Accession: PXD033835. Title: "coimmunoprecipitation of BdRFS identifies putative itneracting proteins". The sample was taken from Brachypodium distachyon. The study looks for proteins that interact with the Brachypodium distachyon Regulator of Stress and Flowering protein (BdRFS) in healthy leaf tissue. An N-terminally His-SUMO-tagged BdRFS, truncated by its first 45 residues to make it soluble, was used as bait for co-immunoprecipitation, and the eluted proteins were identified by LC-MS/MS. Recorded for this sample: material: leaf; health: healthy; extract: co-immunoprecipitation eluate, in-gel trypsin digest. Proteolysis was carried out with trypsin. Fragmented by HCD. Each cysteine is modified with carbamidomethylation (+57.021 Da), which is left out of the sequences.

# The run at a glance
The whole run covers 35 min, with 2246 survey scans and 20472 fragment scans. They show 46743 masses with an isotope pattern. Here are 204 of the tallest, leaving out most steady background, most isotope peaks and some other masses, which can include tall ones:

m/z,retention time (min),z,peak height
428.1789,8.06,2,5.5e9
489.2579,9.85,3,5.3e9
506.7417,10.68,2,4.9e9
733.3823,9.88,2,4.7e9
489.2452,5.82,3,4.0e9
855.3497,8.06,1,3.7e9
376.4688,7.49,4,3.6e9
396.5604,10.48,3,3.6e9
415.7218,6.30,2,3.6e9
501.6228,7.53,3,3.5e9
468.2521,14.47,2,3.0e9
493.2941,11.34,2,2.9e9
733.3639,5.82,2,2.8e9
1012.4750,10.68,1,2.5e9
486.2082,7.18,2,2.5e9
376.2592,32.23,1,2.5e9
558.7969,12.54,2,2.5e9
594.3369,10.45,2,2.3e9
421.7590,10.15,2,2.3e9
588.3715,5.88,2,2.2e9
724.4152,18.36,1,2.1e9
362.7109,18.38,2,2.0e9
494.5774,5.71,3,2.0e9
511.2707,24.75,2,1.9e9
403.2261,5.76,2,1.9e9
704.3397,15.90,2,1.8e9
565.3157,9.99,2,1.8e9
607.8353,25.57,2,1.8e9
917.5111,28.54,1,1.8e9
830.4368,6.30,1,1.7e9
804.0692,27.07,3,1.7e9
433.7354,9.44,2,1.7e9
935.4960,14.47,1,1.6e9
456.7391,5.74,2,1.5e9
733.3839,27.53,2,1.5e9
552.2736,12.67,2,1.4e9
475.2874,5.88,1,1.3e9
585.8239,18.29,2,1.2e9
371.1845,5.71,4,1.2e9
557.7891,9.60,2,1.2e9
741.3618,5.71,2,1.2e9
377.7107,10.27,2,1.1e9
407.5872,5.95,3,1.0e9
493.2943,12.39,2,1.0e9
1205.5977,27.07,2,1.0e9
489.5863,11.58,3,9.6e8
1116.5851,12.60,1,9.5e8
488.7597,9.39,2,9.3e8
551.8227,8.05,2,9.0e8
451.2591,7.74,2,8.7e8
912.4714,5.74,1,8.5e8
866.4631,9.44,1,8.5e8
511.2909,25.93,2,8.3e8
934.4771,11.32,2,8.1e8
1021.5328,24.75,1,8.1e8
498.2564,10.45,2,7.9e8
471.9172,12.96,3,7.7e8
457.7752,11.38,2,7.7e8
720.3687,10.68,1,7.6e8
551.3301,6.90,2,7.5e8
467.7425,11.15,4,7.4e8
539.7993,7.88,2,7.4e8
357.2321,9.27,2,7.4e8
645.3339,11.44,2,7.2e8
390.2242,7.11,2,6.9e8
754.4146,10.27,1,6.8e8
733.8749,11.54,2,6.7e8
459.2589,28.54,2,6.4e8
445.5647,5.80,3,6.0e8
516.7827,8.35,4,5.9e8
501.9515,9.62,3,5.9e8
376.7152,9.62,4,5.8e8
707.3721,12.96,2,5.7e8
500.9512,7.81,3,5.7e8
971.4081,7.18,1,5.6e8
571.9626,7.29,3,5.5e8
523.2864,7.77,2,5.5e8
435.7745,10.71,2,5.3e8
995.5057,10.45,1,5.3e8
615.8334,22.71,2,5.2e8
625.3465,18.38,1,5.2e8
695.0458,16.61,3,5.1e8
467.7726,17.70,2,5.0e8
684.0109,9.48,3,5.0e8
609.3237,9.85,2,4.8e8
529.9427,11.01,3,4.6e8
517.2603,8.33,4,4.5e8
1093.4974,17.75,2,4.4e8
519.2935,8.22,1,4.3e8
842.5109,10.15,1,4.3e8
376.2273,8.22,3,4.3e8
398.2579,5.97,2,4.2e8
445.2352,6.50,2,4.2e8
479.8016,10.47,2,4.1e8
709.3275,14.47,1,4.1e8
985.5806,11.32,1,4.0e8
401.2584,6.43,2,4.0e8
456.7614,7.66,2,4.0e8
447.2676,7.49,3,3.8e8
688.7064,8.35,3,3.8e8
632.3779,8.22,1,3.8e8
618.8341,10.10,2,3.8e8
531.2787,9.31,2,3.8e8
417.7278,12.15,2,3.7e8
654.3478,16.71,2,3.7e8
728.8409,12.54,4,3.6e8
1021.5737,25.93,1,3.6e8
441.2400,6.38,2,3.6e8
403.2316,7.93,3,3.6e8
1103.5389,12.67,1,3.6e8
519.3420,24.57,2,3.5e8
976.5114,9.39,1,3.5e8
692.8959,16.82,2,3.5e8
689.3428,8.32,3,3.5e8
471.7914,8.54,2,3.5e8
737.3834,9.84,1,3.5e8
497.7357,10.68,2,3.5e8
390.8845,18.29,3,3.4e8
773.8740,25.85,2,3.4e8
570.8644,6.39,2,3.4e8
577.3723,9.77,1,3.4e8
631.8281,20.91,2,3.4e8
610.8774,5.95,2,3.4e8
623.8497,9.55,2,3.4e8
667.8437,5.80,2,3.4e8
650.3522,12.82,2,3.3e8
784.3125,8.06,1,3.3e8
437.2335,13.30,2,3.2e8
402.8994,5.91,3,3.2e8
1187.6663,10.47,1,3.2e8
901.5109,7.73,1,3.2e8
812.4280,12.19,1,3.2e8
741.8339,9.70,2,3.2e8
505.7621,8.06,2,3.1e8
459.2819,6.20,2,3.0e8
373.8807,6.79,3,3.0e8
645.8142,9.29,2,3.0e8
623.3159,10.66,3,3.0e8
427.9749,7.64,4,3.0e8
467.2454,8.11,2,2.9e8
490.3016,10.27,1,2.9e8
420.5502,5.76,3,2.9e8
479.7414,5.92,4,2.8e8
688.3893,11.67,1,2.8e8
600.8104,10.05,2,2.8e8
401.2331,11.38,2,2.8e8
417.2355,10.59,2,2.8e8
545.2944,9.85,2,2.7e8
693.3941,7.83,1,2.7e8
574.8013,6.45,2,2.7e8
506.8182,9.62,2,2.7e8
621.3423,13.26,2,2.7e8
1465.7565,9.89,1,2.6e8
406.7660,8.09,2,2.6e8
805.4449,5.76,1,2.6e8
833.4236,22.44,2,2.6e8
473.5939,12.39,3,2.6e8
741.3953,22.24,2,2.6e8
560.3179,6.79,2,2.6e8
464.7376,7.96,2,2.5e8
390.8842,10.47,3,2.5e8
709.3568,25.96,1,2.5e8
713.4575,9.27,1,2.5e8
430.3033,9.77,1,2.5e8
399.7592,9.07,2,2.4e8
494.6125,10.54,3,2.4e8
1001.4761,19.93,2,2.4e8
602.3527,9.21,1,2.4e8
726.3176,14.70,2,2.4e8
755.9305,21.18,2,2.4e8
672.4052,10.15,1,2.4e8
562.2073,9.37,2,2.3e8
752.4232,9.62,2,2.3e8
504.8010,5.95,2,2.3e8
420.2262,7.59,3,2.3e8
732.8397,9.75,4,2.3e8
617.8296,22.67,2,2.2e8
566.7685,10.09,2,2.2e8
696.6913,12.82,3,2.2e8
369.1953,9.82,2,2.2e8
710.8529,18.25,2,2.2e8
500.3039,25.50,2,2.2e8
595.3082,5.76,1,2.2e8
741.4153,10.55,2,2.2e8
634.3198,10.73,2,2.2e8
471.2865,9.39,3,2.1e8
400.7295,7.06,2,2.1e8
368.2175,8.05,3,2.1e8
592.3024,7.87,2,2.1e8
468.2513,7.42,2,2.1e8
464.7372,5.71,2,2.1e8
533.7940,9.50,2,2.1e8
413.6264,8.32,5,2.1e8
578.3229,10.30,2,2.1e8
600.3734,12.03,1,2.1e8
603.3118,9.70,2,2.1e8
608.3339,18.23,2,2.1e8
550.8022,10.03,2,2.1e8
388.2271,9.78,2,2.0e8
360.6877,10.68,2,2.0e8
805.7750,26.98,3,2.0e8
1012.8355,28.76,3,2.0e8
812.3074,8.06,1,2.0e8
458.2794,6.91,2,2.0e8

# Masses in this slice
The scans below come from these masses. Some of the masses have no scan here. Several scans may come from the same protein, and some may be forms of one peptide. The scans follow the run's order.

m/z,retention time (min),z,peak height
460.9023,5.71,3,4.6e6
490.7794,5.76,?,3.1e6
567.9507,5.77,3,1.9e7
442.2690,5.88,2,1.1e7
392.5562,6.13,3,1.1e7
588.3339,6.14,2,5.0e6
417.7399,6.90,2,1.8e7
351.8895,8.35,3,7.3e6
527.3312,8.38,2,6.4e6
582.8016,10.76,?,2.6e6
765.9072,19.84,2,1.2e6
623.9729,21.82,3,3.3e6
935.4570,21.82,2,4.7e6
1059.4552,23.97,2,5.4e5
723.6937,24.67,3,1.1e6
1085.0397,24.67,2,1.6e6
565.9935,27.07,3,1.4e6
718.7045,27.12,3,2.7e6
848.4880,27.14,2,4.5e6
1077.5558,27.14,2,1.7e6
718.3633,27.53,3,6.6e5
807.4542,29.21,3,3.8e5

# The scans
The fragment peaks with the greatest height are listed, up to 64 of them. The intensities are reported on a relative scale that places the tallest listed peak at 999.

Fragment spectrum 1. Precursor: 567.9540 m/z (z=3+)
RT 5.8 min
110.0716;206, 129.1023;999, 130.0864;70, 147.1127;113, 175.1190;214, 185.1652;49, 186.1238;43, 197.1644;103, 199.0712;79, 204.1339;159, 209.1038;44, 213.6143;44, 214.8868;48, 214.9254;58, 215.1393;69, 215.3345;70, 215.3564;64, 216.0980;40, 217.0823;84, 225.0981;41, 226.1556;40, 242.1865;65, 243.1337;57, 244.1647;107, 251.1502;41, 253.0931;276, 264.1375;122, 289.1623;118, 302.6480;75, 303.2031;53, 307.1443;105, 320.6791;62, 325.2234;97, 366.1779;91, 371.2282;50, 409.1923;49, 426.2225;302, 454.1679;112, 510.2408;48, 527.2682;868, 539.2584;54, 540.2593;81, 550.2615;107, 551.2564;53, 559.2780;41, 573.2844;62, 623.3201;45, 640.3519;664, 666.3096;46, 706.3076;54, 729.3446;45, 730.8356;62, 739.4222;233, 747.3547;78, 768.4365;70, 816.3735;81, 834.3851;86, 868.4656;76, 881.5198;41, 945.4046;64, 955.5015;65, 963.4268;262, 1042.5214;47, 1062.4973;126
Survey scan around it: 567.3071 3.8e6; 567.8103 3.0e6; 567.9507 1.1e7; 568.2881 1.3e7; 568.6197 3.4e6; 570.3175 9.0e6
ID: KIESDSSSEVITHNR (confidence 99%)
Protein: Small ribosomal subunit protein uS3c (rps3, B3TN88)
Fragment ions:
imm(H) 110.07
y1 175.12
internal-ES-H2O 199.07
y3 2+ 213.61
internal-IT 215.14
internal-ES 217.08
b2 242.19
internal-IE 243.13
y4 2+ 264.14
y2 289.16
y5 2+ 320.68
b3 371.23
y3-NH3 409.19
y3 426.22
y4-NH3 510.24
y4 527.27
b5 573.28
y5-NH3 623.32
y5 640.35
y12 2+ 666.31
b7-H2O 729.34
y13 2+ 730.84
y6 739.42
b7 747.35
b8-H2O 816.37
b8 834.39
y7 868.47
y8 955.50
b9 963.43
y9 1042.52
b10 1062.50

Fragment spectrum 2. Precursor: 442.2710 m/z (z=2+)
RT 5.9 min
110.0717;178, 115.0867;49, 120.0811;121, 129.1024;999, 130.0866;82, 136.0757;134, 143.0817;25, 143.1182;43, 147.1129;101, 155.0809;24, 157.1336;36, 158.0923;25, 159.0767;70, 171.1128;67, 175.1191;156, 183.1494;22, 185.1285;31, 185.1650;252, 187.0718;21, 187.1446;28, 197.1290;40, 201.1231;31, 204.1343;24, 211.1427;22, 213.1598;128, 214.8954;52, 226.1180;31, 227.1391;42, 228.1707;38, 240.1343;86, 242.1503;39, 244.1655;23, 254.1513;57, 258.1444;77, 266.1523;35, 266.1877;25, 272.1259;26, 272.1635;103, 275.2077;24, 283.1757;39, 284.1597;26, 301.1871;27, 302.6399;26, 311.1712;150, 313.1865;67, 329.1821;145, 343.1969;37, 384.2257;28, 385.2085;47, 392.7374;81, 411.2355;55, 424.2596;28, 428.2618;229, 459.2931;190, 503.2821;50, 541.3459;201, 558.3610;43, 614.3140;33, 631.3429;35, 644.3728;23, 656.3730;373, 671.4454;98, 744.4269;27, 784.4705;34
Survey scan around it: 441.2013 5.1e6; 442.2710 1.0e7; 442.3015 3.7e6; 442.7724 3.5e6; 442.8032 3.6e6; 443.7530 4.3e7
ID: VKDLPGVR (confidence 98%)
Protein: Small ribosomal subunit protein uS12c (rps12, B3TN73)
Fragment ions:
y1-NH3 158.09
y1 175.12
b2-NH3 211.14
b2 228.17
internal-PGV 254.15
b3 343.20
y7-NH3 2+ 384.23
y7 2+ 392.74
y4-NH3 411.24
y4 428.26
y5 541.35
y6 656.37
y7 784.47

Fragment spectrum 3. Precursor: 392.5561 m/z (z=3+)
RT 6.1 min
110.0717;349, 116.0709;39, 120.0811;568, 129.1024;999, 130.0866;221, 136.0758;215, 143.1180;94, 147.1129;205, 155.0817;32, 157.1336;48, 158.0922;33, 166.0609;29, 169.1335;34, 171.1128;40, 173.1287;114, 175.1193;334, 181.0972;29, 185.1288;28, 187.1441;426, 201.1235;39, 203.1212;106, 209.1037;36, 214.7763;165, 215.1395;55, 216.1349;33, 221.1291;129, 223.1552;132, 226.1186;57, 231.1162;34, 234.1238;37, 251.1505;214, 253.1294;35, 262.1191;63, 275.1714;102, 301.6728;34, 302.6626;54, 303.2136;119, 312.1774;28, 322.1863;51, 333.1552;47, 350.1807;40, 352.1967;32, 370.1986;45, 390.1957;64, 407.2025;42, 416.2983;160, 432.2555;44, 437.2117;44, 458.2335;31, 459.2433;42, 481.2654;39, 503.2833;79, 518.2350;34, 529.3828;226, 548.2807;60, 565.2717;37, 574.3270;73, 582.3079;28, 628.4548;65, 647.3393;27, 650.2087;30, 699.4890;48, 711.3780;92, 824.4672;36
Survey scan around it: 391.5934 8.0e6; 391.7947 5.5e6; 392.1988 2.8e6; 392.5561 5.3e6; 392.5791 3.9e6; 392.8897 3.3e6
ID: TLHLHALDGAK (confidence 99%)
Protein: NAD-dependent epimerase/dehydratase domain-containing protein (LOC100822430, I1HFI1)
Fragment ions:
imm(H) 110.07
y1-H2O 129.10
y1-NH3 130.09
y1 147.11
a2 187.14
y2-NH3 201.12
b2 215.14
y3 275.17
b5 2+ 301.67
internal-LHA 322.19
b3 352.20
y4 390.20
internal-HALD 437.21
internal-HLHA 459.24
y9 2+ 481.27
y5 503.28
y6 574.33
y7 711.38
y8 824.47

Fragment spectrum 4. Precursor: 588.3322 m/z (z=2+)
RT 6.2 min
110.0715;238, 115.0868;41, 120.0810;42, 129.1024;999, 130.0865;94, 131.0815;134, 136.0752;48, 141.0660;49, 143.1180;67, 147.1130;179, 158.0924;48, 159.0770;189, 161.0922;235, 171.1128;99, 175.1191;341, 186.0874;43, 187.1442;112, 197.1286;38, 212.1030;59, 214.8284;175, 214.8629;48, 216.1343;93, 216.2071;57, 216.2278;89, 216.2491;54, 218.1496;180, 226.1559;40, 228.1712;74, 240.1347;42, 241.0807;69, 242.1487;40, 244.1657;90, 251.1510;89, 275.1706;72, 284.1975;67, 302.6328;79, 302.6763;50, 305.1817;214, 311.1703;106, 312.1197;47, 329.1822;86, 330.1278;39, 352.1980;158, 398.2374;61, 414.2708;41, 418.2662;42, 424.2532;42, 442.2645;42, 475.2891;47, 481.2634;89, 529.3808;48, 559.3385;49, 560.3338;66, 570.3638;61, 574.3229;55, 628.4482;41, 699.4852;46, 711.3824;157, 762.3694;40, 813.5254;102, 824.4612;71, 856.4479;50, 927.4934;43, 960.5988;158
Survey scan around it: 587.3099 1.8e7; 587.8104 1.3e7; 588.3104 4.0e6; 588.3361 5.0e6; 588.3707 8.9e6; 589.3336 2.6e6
The same neutral mass as scan 3, in a different charge state and at about the same time. The peaks in common include scan 3's b3, y1, y3, y6, y7, y8 and y9 2+.
ID: TLHLHALDGAK (confidence 99%)
Protein: NAD-dependent epimerase/dehydratase domain-containing protein (LOC100822430, I1HFI1)
Fragment ions:
imm(H) 110.07
y1-H2O 129.10
y1-NH3 130.09
y1 147.11
a2 187.14
b2-H2O 197.13
y2 218.15
y3 275.17
b3 352.20
y9 2+ 481.26
y6 574.32
y7 711.38
y8 824.46
Likely co-fragmented peptide: SKFNAVILKR/2 at m/z 588.37, with y1 175.12, b2 216.13, y4 529.38, y5 628.45, y6 699.49, y7 813.53, y8 960.60

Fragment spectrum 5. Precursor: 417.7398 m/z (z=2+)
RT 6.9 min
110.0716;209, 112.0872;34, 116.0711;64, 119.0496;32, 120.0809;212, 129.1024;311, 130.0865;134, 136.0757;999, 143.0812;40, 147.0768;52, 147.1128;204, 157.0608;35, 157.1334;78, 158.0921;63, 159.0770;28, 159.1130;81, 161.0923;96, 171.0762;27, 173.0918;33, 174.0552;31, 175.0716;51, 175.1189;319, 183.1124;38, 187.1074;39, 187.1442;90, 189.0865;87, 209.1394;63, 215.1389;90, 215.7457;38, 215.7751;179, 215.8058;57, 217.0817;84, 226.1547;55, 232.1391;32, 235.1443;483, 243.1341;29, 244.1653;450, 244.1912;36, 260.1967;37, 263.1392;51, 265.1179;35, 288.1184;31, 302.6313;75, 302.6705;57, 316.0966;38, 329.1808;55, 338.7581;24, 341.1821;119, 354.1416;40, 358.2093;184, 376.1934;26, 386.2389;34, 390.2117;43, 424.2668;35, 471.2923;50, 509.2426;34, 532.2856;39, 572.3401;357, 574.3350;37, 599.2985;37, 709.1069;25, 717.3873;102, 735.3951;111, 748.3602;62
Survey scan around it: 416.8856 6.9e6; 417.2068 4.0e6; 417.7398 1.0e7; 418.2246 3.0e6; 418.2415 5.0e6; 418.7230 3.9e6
ID: VYTINPK (confidence 99%)
Protein: Small ribosomal subunit protein uS12c (rps12, B3TN73)
Fragment ions:
y1-H2O 129.10
y1-NH3 130.09
imm(Y) 136.08
y1 147.11
internal-TI-CO 187.14
internal-TI 215.14
y2-H2O 226.15
a2 235.14
y2 244.17
b2 263.14
internal-YT 265.12
internal-TIN 329.18
y3-NH3 341.18
y3 358.21
y4 471.29
y5 572.34
y6-H2O 717.39

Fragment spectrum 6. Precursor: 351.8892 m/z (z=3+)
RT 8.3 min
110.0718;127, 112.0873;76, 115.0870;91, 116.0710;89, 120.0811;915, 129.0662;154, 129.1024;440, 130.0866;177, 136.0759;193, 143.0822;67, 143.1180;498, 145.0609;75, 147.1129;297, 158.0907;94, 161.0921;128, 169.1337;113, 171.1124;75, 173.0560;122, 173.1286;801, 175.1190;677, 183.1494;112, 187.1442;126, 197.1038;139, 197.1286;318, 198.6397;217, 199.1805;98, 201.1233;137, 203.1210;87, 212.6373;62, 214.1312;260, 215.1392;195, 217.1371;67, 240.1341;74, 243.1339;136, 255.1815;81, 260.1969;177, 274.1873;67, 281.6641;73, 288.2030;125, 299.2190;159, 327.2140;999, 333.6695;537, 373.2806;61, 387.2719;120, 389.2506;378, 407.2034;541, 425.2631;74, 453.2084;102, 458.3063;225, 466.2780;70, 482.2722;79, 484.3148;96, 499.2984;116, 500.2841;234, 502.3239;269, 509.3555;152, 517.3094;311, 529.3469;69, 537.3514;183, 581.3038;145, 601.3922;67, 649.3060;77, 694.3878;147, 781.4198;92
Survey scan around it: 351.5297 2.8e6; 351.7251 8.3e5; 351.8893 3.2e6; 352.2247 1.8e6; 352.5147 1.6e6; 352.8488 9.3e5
ID: GRLPLQTIR (confidence 99%)
Protein: Small ribosomal subunit protein uS3c (rps3, B3TN88)
Fragment ions:
imm(R-NH3) 112.09
y1-NH3 158.09
y1 175.12
b2-NH3 197.10
b4 2+ 212.64
b2 214.13
y2 288.20
a3 299.22
b3 327.21
y3 389.25
y4-H2O 499.30
y4-NH3 500.28
a5 509.36
y4 517.31
b5 537.35

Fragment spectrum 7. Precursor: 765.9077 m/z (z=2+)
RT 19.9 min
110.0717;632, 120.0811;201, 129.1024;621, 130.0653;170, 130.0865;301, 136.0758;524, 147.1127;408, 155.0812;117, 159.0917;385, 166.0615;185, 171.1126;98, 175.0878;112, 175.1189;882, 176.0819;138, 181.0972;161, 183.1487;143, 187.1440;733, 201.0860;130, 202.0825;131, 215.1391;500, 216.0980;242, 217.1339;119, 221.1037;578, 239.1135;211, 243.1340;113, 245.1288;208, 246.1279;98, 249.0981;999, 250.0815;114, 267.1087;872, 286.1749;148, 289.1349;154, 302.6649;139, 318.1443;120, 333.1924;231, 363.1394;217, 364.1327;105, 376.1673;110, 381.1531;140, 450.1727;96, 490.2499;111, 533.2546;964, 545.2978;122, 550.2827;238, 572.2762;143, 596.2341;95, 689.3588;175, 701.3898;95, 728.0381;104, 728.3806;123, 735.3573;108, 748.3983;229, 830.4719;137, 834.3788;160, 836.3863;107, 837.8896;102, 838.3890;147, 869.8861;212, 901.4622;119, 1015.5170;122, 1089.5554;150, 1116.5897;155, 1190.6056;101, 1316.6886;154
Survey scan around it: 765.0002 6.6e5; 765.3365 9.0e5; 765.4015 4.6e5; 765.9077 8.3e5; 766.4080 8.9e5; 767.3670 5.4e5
ID: TLAETNANLDEIVK (confidence 90%)
Protein: Xylose isomerase (LOC100844241, I1GRE7)
Fragment ions:
y1-H2O 129.10
y1-NH3 130.09
y1 147.11
a2 187.14
b2 215.14
b3 286.17
y10-NH3 2+ 550.28
y7 830.47
y10 1116.59
y12 1316.69

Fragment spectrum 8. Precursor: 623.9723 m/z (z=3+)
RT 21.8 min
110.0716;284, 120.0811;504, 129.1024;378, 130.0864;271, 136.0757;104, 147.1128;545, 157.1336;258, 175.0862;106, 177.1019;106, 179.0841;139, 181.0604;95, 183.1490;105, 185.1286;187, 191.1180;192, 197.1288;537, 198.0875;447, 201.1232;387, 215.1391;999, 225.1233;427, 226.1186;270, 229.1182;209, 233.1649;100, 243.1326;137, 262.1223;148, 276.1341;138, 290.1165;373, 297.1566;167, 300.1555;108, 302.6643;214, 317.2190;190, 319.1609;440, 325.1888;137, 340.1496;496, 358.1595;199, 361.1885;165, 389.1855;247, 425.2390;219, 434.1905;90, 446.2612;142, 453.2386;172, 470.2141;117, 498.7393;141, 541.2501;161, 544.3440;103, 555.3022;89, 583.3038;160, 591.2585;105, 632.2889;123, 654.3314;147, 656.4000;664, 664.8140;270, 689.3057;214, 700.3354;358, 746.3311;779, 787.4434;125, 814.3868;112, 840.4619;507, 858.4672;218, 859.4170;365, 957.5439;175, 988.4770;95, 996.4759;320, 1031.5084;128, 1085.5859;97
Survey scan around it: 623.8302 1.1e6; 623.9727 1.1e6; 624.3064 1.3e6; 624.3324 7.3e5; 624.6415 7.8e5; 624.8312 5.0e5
ID: ELDLAGFQHLGGPTDGDK (confidence 99%)
Protein: phosphoglycolate phosphatase (LOC100836828, I1IZ52)
Fragment ions:
imm(H) 110.07
imm(F) 120.08
y1-H2O 129.10
y1-NH3 130.09
y1 147.11
internal-LA-CO 157.13
internal-LA 185.13
internal-LD-CO 201.12
a2 215.14
b2-H2O 225.12
internal-LD 229.12
b2 243.13
internal-FQ 276.13
internal-DLA 300.16
y3 319.16
internal-LGGP 325.19
b3-H2O 340.15
b3 358.16
y4 434.19
b4-H2O 453.24
internal-GFQH 470.21
y10 2+ 498.74
y6 632.29
y13 2+ 664.81
y7 689.31
y14 2+ 700.34
y8 746.33
y16 2+ 814.39
y9 859.42
y10 996.48

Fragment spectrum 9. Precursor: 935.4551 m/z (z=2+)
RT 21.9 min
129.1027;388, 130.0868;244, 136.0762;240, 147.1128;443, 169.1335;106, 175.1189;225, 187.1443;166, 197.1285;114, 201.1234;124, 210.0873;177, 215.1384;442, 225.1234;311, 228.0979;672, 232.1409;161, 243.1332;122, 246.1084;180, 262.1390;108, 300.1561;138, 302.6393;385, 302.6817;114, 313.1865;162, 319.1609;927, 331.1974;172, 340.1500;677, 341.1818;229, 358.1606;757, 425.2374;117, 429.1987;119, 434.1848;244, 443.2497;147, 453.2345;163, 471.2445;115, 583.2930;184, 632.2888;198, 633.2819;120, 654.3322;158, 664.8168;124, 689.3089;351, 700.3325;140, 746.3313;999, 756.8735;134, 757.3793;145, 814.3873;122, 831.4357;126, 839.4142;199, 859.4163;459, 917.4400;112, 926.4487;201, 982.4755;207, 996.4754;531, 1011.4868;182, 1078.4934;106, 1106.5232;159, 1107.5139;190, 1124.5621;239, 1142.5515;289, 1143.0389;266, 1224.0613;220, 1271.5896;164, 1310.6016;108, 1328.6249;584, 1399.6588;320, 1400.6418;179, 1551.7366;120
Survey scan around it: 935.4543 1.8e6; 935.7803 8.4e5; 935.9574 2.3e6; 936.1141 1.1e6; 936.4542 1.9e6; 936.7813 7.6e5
The same neutral mass as scan 8, at another charge and at about the same time. Recurring here: scan 8's y6, y7, y8, y9, y10, y13 2+, y14 2+ and y16 2+.
ID: ELDLAGFQHLGGPTDGDK (confidence 99%)
Protein: phosphoglycolate phosphatase (LOC100836828, I1IZ52)
Fragment ions:
y1-H2O 129.10
y1-NH3 130.09
y1 147.11
a2 215.14
b2-H2O 225.12
b2 243.13
y2 262.14
internal-DLA 300.16
y3 319.16
b3-H2O 340.15
b3 358.16
y4 434.18
a4 443.25
b4-H2O 453.23
b4 471.24
y6 632.29
y13 2+ 664.82
y7 689.31
y14 2+ 700.33
y8 746.33
y15 2+ 756.87
y15 2+ iso1 757.38
y16 2+ 814.39
y9 859.42
parent-H2O 2+ 926.45
y10 996.48
b9 1011.49
y11-H2O 1106.52
y11-NH3 1107.51
b10 1124.56
y12 1271.59
y13-H2O 1310.60
y13 1328.62
y14 1399.66
b15 1551.74

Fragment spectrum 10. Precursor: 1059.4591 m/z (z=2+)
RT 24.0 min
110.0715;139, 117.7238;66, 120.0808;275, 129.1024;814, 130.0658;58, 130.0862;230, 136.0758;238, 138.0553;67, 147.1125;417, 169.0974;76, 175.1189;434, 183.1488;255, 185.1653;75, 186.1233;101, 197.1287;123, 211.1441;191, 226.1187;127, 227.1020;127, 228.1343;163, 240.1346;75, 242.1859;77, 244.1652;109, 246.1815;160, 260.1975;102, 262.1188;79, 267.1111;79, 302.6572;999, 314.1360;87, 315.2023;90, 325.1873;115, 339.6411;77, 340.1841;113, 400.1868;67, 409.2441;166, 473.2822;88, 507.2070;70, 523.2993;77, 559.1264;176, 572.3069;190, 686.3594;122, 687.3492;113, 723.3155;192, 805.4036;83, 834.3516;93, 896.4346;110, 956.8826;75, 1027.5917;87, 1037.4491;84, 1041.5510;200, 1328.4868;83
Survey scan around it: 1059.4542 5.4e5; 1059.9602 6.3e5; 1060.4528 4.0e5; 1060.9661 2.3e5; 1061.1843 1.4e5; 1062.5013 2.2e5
ID: no peptide assigned

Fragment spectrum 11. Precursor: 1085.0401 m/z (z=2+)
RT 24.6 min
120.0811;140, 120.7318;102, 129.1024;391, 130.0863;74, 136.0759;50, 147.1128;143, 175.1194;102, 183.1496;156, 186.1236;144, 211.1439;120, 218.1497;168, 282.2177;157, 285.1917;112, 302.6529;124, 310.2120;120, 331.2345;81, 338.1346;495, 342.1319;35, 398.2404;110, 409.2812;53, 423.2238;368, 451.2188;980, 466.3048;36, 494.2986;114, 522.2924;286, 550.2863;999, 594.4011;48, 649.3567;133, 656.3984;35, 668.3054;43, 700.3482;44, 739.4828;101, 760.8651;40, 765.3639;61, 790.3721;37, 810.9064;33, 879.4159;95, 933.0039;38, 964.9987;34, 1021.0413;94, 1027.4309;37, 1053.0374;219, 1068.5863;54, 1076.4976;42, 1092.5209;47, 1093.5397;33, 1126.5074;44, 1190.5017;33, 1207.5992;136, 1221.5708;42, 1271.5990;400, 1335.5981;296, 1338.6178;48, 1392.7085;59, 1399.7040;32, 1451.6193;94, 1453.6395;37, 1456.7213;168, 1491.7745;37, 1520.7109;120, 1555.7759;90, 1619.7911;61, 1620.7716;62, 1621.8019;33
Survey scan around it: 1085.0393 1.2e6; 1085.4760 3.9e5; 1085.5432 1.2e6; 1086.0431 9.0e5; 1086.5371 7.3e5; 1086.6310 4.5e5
ID: [Gln->pyro-Glu]-QEPLVVGKPSTFM[Oxidation]M[Oxidation]DYLAK (confidence 99%)
Protein: phosphoglycolate phosphatase (LOC100836828, I1IZ52)
Fragment ions:
imm(F) 120.08
y1-H2O 129.10
y1-NH3 130.09
imm(Y) 136.08
y1 147.11
internal-PL-CO 183.15
internal-GK 186.12
internal-PL 211.14
y2 218.15
internal-VGK 285.19
internal-PLV 310.21
y3 331.23
b3 338.13
internal-PLVV 409.28
a4 423.22
b4 451.22
internal-PLVVG 466.30
y4 494.30
a5 522.29
b5 550.29
internal-PLVVGK 594.40
b6 649.36
y11 2+ 668.31
y13 2+ 760.87
y17-CH4SO 2+ 933.00
y17 2+ 965.00
parent-CH4SO 2+ 1053.04
y11-CH4SO 1271.60
y11 1335.60
y12-CH4SO 1399.70
y13-CH4SO 1456.72
y13 1520.71
y14-CH4SO 1555.78
y14 1619.79

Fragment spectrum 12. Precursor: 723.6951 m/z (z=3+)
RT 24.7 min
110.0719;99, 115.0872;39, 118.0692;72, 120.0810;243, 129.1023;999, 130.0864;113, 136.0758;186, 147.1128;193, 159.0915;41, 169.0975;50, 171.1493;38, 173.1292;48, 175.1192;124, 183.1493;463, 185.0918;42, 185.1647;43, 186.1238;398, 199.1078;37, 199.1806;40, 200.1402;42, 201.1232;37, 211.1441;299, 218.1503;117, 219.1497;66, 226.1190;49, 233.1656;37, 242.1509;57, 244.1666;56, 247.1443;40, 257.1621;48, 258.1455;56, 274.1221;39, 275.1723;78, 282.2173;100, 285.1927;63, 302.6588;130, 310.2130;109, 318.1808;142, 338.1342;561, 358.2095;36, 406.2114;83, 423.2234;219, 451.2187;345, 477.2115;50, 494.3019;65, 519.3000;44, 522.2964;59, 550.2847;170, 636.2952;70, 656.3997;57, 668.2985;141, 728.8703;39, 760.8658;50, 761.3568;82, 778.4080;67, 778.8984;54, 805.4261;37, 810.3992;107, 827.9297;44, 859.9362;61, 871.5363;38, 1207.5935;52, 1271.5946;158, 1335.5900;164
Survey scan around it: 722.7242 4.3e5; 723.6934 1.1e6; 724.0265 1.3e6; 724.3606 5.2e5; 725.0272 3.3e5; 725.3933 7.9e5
The same neutral mass as scan 11, at another charge and at about the same time. Recurring here: that scan's b4, b5, y1, y2, y4, y11, y11 2+ and y13 2+.
ID: [Gln->pyro-Glu]-QEPLVVGKPSTFM[Oxidation]M[Oxidation]DYLAK (confidence 90%)
Protein: phosphoglycolate phosphatase (LOC100836828, I1IZ52)
Fragment ions:
imm(F) 120.08
y1-H2O 129.10
y1-NH3 130.09
imm(Y) 136.08
y1 147.11
y2-H2O 200.14
y2-NH3 201.12
y2 218.15
internal-VGK 285.19
internal-PLV 310.21
b3 338.13
a4 423.22
b4 451.22
y4 494.30
b5 550.28
y11 2+ 668.30
y13 2+ 760.87
y14 2+ 810.40
y15-CH4SO 2+ 827.93
y15 2+ 859.94
y11-CH4SO 1271.59
y11 1335.59

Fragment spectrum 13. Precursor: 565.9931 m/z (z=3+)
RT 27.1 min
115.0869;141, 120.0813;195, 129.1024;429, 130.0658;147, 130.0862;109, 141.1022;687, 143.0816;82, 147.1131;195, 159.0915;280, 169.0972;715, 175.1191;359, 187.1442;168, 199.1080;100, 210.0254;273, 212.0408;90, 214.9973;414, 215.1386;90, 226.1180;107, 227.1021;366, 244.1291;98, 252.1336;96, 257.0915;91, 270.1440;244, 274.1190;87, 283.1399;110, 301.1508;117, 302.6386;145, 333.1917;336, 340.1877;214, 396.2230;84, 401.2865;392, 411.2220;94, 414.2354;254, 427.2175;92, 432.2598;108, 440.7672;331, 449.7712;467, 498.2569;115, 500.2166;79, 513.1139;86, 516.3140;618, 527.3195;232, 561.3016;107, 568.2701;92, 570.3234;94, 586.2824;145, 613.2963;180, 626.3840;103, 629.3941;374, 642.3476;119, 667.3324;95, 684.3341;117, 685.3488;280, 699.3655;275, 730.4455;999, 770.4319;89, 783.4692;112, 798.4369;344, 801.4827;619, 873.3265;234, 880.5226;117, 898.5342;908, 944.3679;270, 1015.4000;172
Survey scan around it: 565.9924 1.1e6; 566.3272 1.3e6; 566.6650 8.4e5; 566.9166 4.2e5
ID: GDKLIDGVPATLDLLR (confidence 99%)
Protein: phosphoglycolate phosphatase (LOC100836828, I1IZ52)
Fragment ions:
internal-PA-CO 141.10
internal-PA 169.10
y1 175.12
internal-TL-CO 187.14
b4-NH3 2+ 199.11
internal-TL 215.14
internal-DK 244.13
internal-PAT-H2O 252.13
internal-PAT 270.14
b3-H2O 283.14
b3 301.15
b4-H2O 396.22
y3 401.29
b4 414.24
y8-H2O 2+ 440.77
y8 2+ 449.77
internal-PATLD 498.26
y4 516.31
b5 527.32
y5 629.39
b6 642.35
b7 699.37
y6 730.45
y7-H2O 783.47
b8 798.44
y7 801.48
y8-H2O 880.52
y8 898.53

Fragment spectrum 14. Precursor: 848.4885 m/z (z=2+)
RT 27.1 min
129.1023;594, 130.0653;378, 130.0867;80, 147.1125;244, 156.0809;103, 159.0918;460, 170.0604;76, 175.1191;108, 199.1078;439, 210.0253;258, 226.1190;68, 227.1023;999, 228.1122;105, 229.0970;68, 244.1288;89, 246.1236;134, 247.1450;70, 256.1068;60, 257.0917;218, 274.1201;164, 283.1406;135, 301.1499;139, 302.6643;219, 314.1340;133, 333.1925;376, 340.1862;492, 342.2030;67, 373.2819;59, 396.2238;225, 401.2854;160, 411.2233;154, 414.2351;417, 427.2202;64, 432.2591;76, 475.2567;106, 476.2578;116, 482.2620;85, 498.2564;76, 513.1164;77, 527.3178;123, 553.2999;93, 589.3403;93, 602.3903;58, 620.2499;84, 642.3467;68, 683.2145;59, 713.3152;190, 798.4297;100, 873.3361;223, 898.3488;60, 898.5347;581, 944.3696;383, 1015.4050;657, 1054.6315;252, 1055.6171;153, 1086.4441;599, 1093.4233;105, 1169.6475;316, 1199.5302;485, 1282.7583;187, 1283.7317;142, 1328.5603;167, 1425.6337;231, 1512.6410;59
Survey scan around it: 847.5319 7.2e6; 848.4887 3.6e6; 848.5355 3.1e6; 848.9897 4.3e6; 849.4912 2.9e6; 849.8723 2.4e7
The same neutral mass as scan 13, at another charge and at about the same time. The peaks in common include scan 13's b3, b4, b5, b6, b8, y1, y3 and y8.
ID: GDKLIDGVPATLDLLR (confidence 90%)
Protein: phosphoglycolate phosphatase (LOC100836828, I1IZ52)
Fragment ions:
y1 175.12
b3-H2O 283.14
b3 301.15
internal-LID 342.20
b4-H2O 396.22
y3 401.29
b4 414.24
b10-NH3 2+ 475.26
internal-PATLD 498.26
b5 527.32
b6 642.35
b8 798.43
y8 898.53
y10 1054.63
y11 1169.65

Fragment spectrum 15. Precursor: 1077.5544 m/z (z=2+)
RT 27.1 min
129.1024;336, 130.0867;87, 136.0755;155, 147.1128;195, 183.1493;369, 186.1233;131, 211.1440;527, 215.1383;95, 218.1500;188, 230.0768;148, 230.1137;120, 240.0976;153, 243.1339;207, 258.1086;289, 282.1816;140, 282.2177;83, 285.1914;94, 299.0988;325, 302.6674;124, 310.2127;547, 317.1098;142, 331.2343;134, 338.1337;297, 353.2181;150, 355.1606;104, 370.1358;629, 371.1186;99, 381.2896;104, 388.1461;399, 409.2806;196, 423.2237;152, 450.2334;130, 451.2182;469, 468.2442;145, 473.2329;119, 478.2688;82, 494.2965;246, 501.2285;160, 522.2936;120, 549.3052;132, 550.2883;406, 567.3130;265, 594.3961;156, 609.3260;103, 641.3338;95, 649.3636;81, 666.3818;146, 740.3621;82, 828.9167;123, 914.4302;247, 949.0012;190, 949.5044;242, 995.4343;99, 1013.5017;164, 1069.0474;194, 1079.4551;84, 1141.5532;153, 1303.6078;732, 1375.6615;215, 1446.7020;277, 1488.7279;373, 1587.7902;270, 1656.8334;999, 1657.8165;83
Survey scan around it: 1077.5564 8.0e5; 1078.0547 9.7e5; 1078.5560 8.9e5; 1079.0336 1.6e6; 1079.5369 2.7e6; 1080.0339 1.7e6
Against scan 12, this peptide measures about 14.97 Da lighter. The peaks in common include that scan's y1, y2 and y4.
ID: QEPLVVGKPSTFMMDYLAK (confidence 99%)
Protein: phosphoglycolate phosphatase (LOC100836828, I1IZ52)
Fragment ions:
y1-H2O 129.10
y1-NH3 130.09
imm(Y) 136.08
y1 147.11
internal-PL-CO 183.15
internal-GK 186.12
internal-PL 211.14
y2 218.15
a2 230.11
b2-H2O 240.10
b2 258.11
internal-VGK 285.19
internal-PLV 310.21
y3 331.23
b3-NH3 338.13
b3 355.16
internal-PLVV 409.28
b4-H2O 450.23
b4-NH3 451.22
b4 468.24
y4 494.30
b5-H2O 549.31
b5-NH3 550.29
b5 567.31
internal-PLVVGK 594.40
y5 609.33
b6 666.38
y6 740.36
y17 2+ 949.00
y17 2+ iso1 949.50
parent-NH3 2+ 1069.05
y11 1303.61
y13 1488.73
y14 1587.79

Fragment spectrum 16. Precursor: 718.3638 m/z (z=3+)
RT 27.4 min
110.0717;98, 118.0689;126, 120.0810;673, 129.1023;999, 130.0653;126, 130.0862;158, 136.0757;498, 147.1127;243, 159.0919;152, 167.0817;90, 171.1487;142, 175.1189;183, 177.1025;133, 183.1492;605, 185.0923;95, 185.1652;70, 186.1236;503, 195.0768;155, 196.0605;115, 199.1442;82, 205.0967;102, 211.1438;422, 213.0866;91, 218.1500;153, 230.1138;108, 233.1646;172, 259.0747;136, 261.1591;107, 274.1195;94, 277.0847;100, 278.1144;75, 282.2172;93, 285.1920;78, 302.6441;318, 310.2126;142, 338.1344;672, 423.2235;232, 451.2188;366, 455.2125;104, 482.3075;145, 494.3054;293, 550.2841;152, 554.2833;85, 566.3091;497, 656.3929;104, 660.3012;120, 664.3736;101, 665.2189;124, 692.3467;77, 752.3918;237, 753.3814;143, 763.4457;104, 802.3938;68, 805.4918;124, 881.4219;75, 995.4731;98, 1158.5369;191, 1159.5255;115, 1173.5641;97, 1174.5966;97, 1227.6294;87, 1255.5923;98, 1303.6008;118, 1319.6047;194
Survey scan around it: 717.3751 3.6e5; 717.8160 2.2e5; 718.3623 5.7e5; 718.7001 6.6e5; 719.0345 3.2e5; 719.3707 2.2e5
Against scan 12, this peptide measures about 15.99 Da lighter. The peaks in common include scan 12's b3, b4, b5, y1, y2 and y4. Moved by the same mass, divided by the ion's charge: that scan's y11 to 1319.60, y11 2+ to 660.30, y14 2+ to 802.39.
ID: [Gln->pyro-Glu]-QEPLVVGKPSTFM[Oxidation]MDYLAK (confidence 50%); or [Gln->pyro-Glu]-QEPLVVGKPSTFMM[Oxidation]DYLAK (confidence 40%)
The doubt is over which residue is modified.
Protein: phosphoglycolate phosphatase (LOC100836828, I1IZ52)
Fragment ions for the leading candidate:
imm(F) 120.08
y1-H2O 129.10
y1-NH3 130.09
imm(Y) 136.08
y1 147.11
a2 213.09
y2 218.15
internal-VGK 285.19
internal-PLV 310.21
b3 338.13
a4 423.22
b4 451.22
y4 494.31
b5 550.28
y11 2+ 660.30
y14 2+ 802.39
b18-NH3 2+ 995.47
y11 1319.60

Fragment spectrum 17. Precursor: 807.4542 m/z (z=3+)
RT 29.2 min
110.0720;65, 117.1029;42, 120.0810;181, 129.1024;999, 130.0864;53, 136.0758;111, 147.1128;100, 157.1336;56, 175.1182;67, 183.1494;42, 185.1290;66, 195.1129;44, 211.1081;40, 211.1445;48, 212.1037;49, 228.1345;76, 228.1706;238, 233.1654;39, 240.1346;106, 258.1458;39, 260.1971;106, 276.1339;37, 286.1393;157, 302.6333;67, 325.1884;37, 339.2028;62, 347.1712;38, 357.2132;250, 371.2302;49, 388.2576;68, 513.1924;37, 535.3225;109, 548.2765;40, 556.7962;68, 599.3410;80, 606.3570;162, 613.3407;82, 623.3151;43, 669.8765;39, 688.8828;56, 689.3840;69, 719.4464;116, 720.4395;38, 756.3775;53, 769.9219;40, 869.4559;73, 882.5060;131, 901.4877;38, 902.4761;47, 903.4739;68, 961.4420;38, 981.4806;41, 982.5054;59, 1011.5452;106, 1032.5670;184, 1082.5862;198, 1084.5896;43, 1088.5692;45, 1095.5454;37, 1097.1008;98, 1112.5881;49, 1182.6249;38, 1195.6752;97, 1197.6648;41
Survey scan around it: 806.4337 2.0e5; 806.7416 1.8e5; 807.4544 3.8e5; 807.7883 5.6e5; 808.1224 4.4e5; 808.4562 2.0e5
ID: VKEPYRQPNILAEYIAFQLK (confidence 99%)
Protein: Small ribosomal subunit protein uS3c (rps3, B3TN88)
Fragment ions:
imm(F) 120.08
y1-H2O 129.10
y1-NH3 130.09
imm(Y) 136.08
y1 147.11
internal-LA-CO 157.13
internal-LA 185.13
b2-NH3 211.14
internal-PN 212.10
internal-NI 228.13
b2 228.17
internal-KE-H2O 240.13
internal-KE 258.15
y2 260.20
internal-FQ 276.13
internal-PNI 325.19
b3-H2O 339.20
internal-AFQ 347.17
b3 357.21
y3-NH3 371.23
y3 388.26
y4 535.32
b9-NH3 2+ 548.28
b9 2+ 556.80
y5 606.36
b10 2+ 613.34
b11 2+ 669.88
y6 719.45
internal-PYRQPN 756.38
b13 2+ 769.92
y7 882.51
b7 901.49
y8 1011.55
y17 2+ 1032.57
y9 1082.59
a9 1084.59
y18-NH3 2+ 1088.57
b9-NH3 1095.55
y18 2+ 1097.10
b9 1112.59
y10 1195.68

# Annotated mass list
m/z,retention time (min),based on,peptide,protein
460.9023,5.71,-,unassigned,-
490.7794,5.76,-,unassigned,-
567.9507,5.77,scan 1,KIESDSSSEVITHNR,rps3
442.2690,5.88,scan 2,VKDLPGVR,rps12
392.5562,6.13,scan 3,TLHLHALDGAK,NAD-dependent epimerase/dehydratase domain-containing protein (I1HFI1)
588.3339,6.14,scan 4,TLHLHALDGAK,NAD-dependent epimerase/dehydratase domain-containing protein (I1HFI1)
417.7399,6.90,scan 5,VYTINPK,rps12
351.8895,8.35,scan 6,GRLPLQTIR,rps3
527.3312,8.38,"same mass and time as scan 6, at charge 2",GRLPLQTIR,rps3
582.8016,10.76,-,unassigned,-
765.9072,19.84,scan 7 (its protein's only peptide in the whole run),TLAETNANLDEIVK,Xylose isomerase (I1GRE7) (rests on one peptide)
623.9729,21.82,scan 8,ELDLAGFQHLGGPTDGDK,phosphoglycolate phosphatase (I1IZ52)
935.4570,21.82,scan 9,ELDLAGFQHLGGPTDGDK,phosphoglycolate phosphatase (I1IZ52)
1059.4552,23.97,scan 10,unassigned,-
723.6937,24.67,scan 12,[Gln->pyro-Glu]-QEPLVVGKPSTFM[Oxidation]M[Oxidation]DYLAK,phosphoglycolate phosphatase (I1IZ52)
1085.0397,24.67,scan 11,[Gln->pyro-Glu]-QEPLVVGKPSTFM[Oxidation]M[Oxidation]DYLAK,phosphoglycolate phosphatase (I1IZ52)
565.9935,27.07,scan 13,GDKLIDGVPATLDLLR,phosphoglycolate phosphatase (I1IZ52)
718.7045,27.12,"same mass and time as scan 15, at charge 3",QEPLVVGKPSTFMMDYLAK,phosphoglycolate phosphatase (I1IZ52)
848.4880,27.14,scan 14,GDKLIDGVPATLDLLR,phosphoglycolate phosphatase (I1IZ52)
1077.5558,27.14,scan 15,QEPLVVGKPSTFMMDYLAK,phosphoglycolate phosphatase (I1IZ52)
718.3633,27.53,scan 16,[Gln->pyro-Glu]-QEPLVVGKPSTFM[Oxidation]MDYLAK (site uncertain),phosphoglycolate phosphatase (I1IZ52)
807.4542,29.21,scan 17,VKEPYRQPNILAEYIAFQLK,rps3

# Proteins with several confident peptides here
- Scans 1, 6 and 17: 3 peptides of Small ribosomal subunit protein uS3c (rps3, B3TN88). These scans cover residues 58-72, 138-157 and 203-211 of its 239 residues.
- Scans 2 and 5: 2 peptides of Small ribosomal subunit protein uS12c (rps12, B3TN73). These scans cover residues 37-43 and 87-94 of its 124 residues.
- Scans 8, 9, 11, 12, 13, 14, 15 and 16: 3 peptides of phosphoglycolate phosphatase (LOC100836828, I1IZ52). These scans cover residues 90-105, 174-191 and 271-289 of its 359 residues.